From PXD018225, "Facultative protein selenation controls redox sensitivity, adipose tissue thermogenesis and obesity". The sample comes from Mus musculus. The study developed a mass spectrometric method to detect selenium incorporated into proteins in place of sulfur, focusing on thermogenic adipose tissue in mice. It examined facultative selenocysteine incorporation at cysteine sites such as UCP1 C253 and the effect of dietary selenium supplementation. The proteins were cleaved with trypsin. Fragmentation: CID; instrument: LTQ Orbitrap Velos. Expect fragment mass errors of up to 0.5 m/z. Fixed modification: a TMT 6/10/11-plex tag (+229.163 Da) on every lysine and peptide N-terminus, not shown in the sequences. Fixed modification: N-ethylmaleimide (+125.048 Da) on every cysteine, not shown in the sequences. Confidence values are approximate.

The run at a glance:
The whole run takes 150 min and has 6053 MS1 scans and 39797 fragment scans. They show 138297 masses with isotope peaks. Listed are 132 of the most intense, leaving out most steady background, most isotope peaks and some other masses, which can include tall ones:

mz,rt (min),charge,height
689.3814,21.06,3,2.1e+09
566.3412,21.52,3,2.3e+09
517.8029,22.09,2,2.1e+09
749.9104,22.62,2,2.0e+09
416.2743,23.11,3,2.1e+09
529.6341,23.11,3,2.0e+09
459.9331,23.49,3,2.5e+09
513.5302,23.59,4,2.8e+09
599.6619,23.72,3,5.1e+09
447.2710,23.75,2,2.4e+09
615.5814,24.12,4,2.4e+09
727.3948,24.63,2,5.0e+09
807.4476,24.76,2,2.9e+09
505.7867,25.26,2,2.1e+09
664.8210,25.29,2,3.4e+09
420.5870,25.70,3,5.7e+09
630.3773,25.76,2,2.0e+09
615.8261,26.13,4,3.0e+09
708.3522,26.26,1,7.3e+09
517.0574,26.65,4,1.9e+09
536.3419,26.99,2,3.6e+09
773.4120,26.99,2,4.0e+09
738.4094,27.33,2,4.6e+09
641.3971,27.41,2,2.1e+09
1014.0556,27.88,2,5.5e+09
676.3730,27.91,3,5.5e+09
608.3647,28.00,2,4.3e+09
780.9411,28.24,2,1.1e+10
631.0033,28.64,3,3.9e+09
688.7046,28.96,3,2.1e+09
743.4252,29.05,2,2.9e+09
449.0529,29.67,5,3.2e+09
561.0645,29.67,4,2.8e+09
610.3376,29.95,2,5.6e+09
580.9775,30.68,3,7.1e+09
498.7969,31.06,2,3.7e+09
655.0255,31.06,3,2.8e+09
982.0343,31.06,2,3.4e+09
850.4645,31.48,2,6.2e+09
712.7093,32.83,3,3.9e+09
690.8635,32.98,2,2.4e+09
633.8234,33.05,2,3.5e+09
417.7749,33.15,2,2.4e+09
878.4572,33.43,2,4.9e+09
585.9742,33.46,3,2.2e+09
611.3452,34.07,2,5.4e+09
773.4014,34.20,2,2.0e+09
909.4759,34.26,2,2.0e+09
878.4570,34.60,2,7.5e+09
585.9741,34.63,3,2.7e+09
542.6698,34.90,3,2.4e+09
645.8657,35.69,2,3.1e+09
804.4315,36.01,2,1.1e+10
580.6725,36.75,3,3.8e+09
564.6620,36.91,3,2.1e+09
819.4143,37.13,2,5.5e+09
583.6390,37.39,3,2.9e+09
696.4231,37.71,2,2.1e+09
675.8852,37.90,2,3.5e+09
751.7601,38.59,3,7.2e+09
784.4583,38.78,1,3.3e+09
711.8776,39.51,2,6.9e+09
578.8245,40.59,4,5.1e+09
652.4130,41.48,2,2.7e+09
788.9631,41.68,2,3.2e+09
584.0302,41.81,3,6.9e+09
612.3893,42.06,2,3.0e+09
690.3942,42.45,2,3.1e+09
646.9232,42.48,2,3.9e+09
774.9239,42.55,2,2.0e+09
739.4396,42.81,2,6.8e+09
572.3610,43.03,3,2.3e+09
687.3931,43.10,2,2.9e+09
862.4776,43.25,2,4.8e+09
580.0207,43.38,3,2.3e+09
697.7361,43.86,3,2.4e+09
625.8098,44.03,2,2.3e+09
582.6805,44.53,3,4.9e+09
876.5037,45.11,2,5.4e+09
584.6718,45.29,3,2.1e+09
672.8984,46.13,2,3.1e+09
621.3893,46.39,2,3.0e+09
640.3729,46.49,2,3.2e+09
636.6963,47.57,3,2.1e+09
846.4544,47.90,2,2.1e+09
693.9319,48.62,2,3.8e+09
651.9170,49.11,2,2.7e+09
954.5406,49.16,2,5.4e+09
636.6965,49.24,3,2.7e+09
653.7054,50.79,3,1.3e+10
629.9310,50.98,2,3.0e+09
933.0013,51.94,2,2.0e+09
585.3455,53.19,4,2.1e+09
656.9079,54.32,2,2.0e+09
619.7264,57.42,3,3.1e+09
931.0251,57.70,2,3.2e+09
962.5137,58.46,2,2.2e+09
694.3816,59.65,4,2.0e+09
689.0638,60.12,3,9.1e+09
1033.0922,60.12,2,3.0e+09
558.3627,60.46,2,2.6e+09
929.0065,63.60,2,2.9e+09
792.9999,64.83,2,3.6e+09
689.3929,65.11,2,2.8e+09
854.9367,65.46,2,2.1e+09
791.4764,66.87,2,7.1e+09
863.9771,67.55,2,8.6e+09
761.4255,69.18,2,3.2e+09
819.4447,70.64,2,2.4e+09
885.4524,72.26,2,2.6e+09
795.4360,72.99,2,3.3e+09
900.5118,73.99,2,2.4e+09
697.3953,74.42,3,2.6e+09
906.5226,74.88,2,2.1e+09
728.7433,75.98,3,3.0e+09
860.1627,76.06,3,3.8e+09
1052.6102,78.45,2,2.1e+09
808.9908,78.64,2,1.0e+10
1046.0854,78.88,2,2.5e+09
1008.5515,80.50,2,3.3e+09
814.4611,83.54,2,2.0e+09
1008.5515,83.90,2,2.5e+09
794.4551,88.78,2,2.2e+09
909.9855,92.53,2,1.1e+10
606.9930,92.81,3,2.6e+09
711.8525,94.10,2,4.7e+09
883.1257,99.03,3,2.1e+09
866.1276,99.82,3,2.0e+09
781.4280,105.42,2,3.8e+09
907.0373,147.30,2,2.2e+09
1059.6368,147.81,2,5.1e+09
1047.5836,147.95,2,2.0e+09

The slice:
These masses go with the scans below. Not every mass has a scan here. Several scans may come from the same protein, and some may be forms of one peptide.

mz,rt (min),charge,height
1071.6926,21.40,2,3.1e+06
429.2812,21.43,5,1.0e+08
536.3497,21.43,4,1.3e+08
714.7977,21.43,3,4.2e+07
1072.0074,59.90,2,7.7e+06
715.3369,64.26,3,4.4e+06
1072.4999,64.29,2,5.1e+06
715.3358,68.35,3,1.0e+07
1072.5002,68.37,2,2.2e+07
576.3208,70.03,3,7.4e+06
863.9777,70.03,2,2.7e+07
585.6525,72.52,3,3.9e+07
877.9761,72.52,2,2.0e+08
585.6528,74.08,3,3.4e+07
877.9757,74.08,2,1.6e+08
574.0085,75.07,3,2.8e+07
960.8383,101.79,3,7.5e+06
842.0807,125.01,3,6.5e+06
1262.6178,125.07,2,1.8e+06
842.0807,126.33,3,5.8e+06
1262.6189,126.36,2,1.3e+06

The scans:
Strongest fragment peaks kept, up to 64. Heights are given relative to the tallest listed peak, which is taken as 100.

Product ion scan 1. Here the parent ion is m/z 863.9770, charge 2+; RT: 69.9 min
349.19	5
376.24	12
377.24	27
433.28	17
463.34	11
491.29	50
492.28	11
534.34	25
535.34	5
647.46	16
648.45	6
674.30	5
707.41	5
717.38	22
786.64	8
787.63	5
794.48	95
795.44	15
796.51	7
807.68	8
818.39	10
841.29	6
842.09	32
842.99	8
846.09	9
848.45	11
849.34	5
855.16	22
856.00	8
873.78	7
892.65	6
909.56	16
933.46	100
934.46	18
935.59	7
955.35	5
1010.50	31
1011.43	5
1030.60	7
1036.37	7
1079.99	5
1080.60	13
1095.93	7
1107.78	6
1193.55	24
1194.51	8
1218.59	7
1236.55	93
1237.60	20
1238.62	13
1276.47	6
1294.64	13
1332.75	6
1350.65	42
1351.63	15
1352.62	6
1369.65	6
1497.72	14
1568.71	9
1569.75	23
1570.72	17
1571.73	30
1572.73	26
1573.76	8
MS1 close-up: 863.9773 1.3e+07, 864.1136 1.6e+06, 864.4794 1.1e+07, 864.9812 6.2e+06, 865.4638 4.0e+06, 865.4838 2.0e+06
Assignments:
933.46 b6
794.48 y5
1236.55 y9
491.29 b2
1350.65 y10
1010.50 y7
377.24 b1
534.34 y3
1193.55 b8
717.38 b4
855.16 precursor-18(2+)
1237.60 y9 iso1
934.46 b6 iso1
433.28 y2
647.46 y4
909.56 y6
795.44 y5 iso1
1080.60 b7
1294.64 b9
376.24 y1
463.34 a2
492.28 b2 iso1
818.39 b5
1194.51 b8 iso1
1218.59 y9-18
1332.75 y10-18
648.45 y4 iso1
1011.43 y7 iso1
535.34 y3 iso1
349.19 a1
Putative peptide: FNPETDFLTGK [0.99]
From: Aconitate hydratase, mitochondrial (Aco2, Q99KI0)

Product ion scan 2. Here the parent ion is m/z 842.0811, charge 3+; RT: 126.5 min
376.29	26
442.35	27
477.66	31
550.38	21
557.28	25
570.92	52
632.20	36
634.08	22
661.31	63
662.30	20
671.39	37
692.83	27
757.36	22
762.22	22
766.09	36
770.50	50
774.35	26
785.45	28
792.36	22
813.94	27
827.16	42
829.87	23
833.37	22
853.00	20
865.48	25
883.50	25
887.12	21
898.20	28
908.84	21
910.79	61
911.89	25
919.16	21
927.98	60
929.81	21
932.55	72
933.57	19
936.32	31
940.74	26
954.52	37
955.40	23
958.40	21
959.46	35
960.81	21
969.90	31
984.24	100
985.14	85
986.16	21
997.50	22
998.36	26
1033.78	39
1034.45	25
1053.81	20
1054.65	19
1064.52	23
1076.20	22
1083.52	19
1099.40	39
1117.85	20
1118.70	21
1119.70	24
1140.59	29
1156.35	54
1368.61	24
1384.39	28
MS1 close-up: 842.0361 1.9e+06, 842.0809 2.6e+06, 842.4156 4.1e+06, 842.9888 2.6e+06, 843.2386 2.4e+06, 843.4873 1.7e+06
Assignments:
984.24 y16(2+)
932.55 b15(2+)
661.31 y5
1156.35 y9
570.92 b10(2+)
770.50 b6
1099.40 y8
671.39 b5
954.52 b8
1140.59 b10
1384.39 y10
692.83 y10(2+)
774.35 y6
883.50 b7
865.48 b7-18
1368.61 b11
955.40 b8 iso1
757.36 y6-17
762.22 b13(2+)
550.38 y8(2+)
960.81 b16(2+)
1117.85 b18(2+)
662.30 y5 iso1
Putative peptide: DVGGIVLAN(+0.98)ACGPCIGQWDR [0.95]
From: Aconitate hydratase, mitochondrial (Aco2, Q99KI0)

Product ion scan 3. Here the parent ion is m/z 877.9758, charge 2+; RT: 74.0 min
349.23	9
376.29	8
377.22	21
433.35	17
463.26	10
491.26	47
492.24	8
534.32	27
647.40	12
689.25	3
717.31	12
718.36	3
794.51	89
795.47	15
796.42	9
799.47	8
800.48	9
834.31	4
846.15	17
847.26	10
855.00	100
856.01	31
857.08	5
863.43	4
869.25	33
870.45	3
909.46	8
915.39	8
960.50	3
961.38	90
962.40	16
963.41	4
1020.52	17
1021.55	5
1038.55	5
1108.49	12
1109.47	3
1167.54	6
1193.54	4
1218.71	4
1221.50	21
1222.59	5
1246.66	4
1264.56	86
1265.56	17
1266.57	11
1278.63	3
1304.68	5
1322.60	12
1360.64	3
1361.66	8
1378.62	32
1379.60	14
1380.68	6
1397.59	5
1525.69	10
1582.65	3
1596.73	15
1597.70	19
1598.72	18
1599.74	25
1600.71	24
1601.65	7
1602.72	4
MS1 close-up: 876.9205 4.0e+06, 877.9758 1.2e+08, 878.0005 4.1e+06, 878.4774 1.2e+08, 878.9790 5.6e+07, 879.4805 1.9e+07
Relative to scan 1, the neutral mass is about 28.00 Da heavier. Recurring here: that scan's b2, b4, y1, y2, y3, y4, y5 and y6. Shifted by that mass: that scan's b6 to 961.38, b7 to 1108.49, b8 to 1221.50, b9 to 1322.60, y7 to 1038.55.
Assignments:
961.38 b6
794.51 y5
1264.56 y9
491.26 b2
869.25 precursor-18(2+)
1378.62 y10
534.32 y3
1221.50 b8
377.22 b1
1020.52 y7-18
1265.56 y9 iso1
433.35 y2
962.40 b6 iso1
795.47 y5 iso1
1108.49 b7
647.40 y4
1322.60 b9
717.31 b4
463.26 a2
349.23 a1
376.29 y1
909.46 y6
492.24 b2 iso1
1167.54 y8
1038.55 y7
1222.59 b8 iso1
1304.68 b9-18
1246.66 y9-18
1193.54 a8
1360.64 y10-18
718.36 b4 iso1
1109.47 b7 iso1
Putative peptide: FNPET(+27.99)DFLTGK [0.90]
From: Aconitate hydratase, mitochondrial (Aco2, Q99KI0)

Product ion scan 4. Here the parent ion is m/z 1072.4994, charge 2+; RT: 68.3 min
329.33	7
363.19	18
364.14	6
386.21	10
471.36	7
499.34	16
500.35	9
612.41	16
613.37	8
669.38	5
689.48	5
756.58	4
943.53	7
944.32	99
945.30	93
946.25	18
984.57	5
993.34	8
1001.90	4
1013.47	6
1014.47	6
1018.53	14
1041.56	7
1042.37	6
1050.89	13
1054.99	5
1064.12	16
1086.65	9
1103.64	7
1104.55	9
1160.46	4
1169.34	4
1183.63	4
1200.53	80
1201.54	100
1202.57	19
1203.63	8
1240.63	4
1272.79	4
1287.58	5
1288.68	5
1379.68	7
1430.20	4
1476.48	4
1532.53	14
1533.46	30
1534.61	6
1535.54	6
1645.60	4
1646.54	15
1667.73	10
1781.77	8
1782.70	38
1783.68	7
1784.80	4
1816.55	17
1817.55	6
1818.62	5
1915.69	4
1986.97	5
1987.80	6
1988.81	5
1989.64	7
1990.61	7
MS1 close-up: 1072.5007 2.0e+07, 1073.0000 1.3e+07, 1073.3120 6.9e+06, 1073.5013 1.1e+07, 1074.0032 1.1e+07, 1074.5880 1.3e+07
Assignments:
944.32 y8
1200.53 b9
363.19 y3
612.41 b4
499.34 b3
1532.53 y13
386.21 b2
1781.77 b14
613.37 b4 iso1
329.33 b1
471.36 a3
364.14 y3 iso1
984.57 b7
1287.58 b10
669.38 b5
1160.46 y10
1183.63 b9-17
1645.60 y14
756.58 b6
Putative peptide: VGLIGSCTN(+0.98)SSYEDMGR [0.98]
From: Aconitate hydratase, mitochondrial (Aco2, Q99KI0)

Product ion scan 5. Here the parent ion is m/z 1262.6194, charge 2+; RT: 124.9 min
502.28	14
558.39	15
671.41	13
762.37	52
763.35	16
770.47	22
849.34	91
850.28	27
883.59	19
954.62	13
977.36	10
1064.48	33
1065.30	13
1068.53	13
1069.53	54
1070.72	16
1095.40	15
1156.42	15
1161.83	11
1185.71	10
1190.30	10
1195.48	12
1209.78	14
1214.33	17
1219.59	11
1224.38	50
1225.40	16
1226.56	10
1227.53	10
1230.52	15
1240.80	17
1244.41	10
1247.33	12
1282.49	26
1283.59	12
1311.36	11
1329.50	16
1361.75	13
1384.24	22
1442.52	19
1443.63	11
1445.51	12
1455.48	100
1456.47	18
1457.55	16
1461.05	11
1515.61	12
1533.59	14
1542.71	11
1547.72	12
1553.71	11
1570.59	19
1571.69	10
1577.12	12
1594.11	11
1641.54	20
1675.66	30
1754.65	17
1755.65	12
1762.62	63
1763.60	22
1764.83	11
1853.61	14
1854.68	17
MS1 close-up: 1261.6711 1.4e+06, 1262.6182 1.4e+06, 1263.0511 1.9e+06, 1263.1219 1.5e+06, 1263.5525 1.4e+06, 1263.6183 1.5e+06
Same neutral mass as scan 2, in a different charge state, but 2 min earlier. Shared peaks include that scan's b5, b6, b7, b8 and y9.
Assignments:
1455.48 y11
1069.53 b9
770.47 b6
1641.54 y13
883.59 b7
1570.59 y12
1456.47 y11 iso1
1754.65 y14
1854.68 y15 iso1
1070.72 b9 iso1
558.39 b4
1156.42 y9
1853.61 y15
671.41 b5
954.62 b8
1755.65 y14 iso1
1571.69 y12 iso1
Putative peptide: DVGGIVLAN(+0.98)ACGPCIGQWDR [0.90]
From: Aconitate hydratase, mitochondrial (Aco2, Q99KI0)

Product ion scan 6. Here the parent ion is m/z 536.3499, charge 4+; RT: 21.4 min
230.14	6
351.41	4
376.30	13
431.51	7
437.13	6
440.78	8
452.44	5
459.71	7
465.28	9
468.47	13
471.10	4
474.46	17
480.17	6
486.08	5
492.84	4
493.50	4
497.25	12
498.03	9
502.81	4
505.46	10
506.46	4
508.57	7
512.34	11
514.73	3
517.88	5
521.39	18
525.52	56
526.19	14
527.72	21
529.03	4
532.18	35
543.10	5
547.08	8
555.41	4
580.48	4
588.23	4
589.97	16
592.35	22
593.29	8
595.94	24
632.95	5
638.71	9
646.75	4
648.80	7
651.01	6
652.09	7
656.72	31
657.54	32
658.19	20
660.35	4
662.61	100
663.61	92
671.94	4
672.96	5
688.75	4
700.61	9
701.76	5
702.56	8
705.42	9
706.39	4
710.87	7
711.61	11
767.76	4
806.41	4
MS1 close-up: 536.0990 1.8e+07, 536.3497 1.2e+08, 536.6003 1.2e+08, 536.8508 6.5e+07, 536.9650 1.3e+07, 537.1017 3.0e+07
Assignments:
532.18 precursor-18(4+)
592.35 y3
589.97 b11(3+)
376.30 y1
505.46 y2
700.61 y10(2+)
705.42 y4
593.29 y3 iso1
506.46 y2 iso1
806.41 y5
706.39 y4 iso1
Putative peptide: KRLNRPLTLSEK [0.99]
From: Aconitate hydratase, mitochondrial (Aco2, Q99KI0)

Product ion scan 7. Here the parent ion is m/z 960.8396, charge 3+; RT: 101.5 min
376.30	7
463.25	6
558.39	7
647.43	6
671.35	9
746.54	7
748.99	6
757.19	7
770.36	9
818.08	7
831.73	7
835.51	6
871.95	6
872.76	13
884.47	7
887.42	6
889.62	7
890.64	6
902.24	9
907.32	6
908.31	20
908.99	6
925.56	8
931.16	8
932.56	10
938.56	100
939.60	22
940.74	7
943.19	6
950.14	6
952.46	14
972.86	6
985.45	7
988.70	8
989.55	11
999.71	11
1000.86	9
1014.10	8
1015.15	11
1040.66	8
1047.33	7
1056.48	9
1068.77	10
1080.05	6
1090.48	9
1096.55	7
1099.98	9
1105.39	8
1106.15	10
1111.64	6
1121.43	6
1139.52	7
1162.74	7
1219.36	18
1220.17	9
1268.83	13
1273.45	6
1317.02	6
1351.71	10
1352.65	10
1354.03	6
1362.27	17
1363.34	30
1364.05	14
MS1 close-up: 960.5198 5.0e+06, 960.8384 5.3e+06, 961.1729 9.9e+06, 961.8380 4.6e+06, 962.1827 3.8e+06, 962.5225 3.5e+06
Compared with scan 5, the neutral mass is about 356.27 Da heavier. The peaks in common include that scan's b4, b5 and b6.
Assignments:
1219.36 y19(2+)
1268.83 y20(2+)
999.71 y14(2+)
1068.77 b9
671.35 b5
770.36 b6
1056.48 y15(2+)
1139.52 b10
376.30 y1
558.39 b4
647.43 y3
Putative peptide: DVGGIVLANACGPCIGQWDRK [0.99]
From: Aconitate hydratase, mitochondrial (Aco2, Q99KI0)

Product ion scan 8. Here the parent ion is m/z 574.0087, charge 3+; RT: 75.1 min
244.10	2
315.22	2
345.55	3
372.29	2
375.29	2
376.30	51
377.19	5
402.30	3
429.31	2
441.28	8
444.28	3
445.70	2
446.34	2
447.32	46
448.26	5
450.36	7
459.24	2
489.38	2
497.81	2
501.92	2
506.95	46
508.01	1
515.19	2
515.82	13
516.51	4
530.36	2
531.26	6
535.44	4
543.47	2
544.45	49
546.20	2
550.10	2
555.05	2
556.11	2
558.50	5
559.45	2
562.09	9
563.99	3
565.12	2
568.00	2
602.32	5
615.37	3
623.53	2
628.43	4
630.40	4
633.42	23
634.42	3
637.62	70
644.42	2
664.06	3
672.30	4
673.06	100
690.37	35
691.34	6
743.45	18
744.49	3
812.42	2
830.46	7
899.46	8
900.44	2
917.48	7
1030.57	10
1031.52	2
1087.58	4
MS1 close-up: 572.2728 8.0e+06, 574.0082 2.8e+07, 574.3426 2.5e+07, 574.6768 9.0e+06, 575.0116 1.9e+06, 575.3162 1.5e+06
Assignments:
673.06 b11(2+)
637.62 b10(2+)
376.30 y1
544.45 b8(2+)
447.32 y2
506.95 b7-18(2+)
690.37 y5
633.42 y4
743.45 b4
515.82 b7(2+)
1030.57 b7
899.46 b6-18
830.46 b5
917.48 b6
691.34 y5 iso1
377.19 y1 iso1
448.26 y2 iso1
602.32 a3
1087.58 b8
630.40 b3
402.30 y6(2+)
744.49 b4 iso1
634.42 y4 iso1
444.28 b2
615.37 y4-18
1031.52 b7 iso1
445.70 y7(2+)
315.22 a1
489.38 y8(2+)
900.44 b6-18 iso1
Putative peptide: ITWISSLGGEAK [0.99]
From: Nectin-2 (Nectin2, P32507)

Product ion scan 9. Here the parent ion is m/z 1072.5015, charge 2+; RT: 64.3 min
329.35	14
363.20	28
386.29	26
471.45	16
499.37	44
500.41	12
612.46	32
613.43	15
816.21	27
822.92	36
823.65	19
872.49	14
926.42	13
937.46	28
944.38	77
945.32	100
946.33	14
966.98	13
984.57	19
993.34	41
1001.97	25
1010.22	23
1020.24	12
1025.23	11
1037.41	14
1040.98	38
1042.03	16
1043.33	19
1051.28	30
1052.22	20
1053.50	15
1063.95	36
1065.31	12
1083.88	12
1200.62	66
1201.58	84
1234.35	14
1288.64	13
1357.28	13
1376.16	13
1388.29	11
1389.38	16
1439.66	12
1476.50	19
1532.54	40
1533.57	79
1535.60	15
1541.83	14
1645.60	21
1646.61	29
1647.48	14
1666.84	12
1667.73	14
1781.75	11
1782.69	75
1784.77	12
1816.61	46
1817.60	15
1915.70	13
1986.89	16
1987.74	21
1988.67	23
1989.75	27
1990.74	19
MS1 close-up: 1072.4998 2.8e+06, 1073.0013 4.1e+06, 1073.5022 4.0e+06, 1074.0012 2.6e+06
Same precursor as scan 4, but 4 min earlier. Recurring here: scan 4's b4, b7, b9, b14, y3, y8, y13 and y14.
Assignments:
944.38 y8
1200.62 b9
499.37 b3
1532.54 y13
612.46 b4
363.20 y3
386.29 b2
1645.60 y14
823.65 y14(2+)
984.57 b7
471.45 a3
613.43 b4 iso1
1667.73 b13 iso1
329.35 b1
926.42 y8-18
1666.84 b13
500.41 b3 iso1
1781.75 b14
Putative peptide: VGLIGSCTN(+0.98)SSYEDMGR [0.99]
From: Aconitate hydratase, mitochondrial (Aco2, Q99KI0)

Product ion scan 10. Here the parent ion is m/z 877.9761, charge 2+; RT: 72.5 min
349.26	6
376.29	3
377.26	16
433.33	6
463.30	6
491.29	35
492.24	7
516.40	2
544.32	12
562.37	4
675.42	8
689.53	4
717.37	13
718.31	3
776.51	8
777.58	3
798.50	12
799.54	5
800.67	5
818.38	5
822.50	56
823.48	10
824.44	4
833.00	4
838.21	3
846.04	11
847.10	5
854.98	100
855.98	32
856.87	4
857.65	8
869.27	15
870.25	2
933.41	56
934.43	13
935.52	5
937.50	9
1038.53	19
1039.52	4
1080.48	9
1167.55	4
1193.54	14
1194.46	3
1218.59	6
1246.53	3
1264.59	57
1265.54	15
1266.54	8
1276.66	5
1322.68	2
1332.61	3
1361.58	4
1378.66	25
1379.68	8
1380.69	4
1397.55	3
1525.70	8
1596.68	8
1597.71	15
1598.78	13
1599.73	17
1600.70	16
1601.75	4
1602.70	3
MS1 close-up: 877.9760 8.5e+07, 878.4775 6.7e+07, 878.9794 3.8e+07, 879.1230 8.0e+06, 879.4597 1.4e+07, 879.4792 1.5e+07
Same precursor as scan 3, but 2 min earlier. A modification may sit on another residue here, which would move the fragments between the two sites. The peaks in common include scan 3's b4, b9, y1, y2, y7, y8, y9 and y10.
Assignments:
1264.59 y9
933.41 b6
822.50 y5
491.29 b2
1378.66 y10
1038.53 y7
377.26 b1
1265.54 y9 iso1
869.27 precursor-18(2+)
1193.54 b8
934.43 b6 iso1
717.37 b4
544.32 y3-18
823.48 y5 iso1
1080.48 b7
937.50 y6
1379.68 b10
675.42 y4
492.24 b2 iso1
433.33 y2
463.30 a2
349.26 a1
818.38 b5
1039.52 y7 iso1
562.37 y3
1380.69 b10 iso1
1167.55 y8
376.29 y1
1194.46 b8 iso1
1246.53 y9-18
718.31 b4 iso1
1322.68 b9
Putative peptide: FNPETDFLT(+27.99)GK [0.90]
From: Aconitate hydratase, mitochondrial (Aco2, Q99KI0)

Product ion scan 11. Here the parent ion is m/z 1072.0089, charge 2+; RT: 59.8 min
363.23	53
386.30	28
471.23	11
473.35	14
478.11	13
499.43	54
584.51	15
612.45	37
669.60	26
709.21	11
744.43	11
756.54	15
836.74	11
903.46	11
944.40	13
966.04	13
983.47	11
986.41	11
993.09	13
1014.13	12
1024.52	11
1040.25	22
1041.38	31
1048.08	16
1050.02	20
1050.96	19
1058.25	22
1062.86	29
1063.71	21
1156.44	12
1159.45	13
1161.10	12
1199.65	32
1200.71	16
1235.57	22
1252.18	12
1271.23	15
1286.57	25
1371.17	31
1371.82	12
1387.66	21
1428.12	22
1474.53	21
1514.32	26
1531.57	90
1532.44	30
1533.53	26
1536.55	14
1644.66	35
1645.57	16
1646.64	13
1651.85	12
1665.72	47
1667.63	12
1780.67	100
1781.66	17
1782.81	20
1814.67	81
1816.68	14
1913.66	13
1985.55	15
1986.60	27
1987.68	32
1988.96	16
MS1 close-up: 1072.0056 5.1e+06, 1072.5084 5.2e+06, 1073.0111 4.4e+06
Relative to scan 4, the neutral mass is about 0.98 Da lighter. Recurring here: scan 4's b2, b3, b4, b5, b6, y3 and y8.
Assignments:
1780.67 b14
1531.57 y13
1814.67 y16
499.43 b3
363.23 y3
1665.72 b13
612.45 b4
1644.66 y14
1199.65 b9
1041.38 y9-17
1532.44 y13 iso1
1062.86 precursor-18(2+)
386.30 b2
669.60 b5
1286.57 b10
1058.25 y9
1387.66 y11
1474.53 y12
1781.66 b14 iso1
1645.57 y14 iso1
1200.71 b9 iso1
756.54 b6
584.51 a4
1536.55 b12
478.11 y4
1159.45 y10
944.40 y8
471.23 a3
Putative peptide: VGLIGSCTNSSYEDMGR [0.99]
From: Aconitate hydratase, mitochondrial (Aco2, Q99KI0)

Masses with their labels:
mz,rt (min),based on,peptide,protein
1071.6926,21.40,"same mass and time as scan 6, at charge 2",KRLNRPLTLSEK,Aco2
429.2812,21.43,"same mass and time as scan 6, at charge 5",KRLNRPLTLSEK,Aco2
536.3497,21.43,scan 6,KRLNRPLTLSEK,Aco2
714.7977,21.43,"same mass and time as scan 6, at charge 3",KRLNRPLTLSEK,Aco2
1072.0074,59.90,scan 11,VGLIGSCTNSSYEDMGR,Aco2
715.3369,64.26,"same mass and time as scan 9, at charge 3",VGLIGSCTN(+0.98)SSYEDMGR,Aco2
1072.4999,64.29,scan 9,VGLIGSCTN(+0.98)SSYEDMGR,Aco2
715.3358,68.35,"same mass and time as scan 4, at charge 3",VGLIGSCTN(+0.98)SSYEDMGR,Aco2
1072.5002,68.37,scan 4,VGLIGSCTN(+0.98)SSYEDMGR,Aco2
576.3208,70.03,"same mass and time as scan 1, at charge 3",FNPETDFLTGK,Aco2
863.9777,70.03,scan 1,FNPETDFLTGK,Aco2
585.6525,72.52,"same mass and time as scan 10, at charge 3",FNPETDFLT(+27.99)GK,Aco2
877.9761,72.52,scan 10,FNPETDFLT(+27.99)GK,Aco2
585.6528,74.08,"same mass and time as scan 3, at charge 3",FNPET(+27.99)DFLTGK,Aco2
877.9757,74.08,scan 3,FNPET(+27.99)DFLTGK,Aco2
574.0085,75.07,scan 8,ITWISSLGGEAK,Nectin2
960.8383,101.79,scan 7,DVGGIVLANACGPCIGQWDRK,Aco2
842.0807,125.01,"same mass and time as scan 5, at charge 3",DVGGIVLAN(+0.98)ACGPCIGQWDR,Aco2
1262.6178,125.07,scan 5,DVGGIVLAN(+0.98)ACGPCIGQWDR,Aco2
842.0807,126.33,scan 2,DVGGIVLAN(+0.98)ACGPCIGQWDR,Aco2
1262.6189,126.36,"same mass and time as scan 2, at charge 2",DVGGIVLAN(+0.98)ACGPCIGQWDR,Aco2

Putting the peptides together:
- Scans 1, 2, 3, 4, 5, 6, 7, 9, 10 and 11: 5 peptides of Aconitate hydratase, mitochondrial (Aco2, Q99KI0). These scans cover residues 57-68, 379-395, 438-458 and 507-517 of its 780 residues.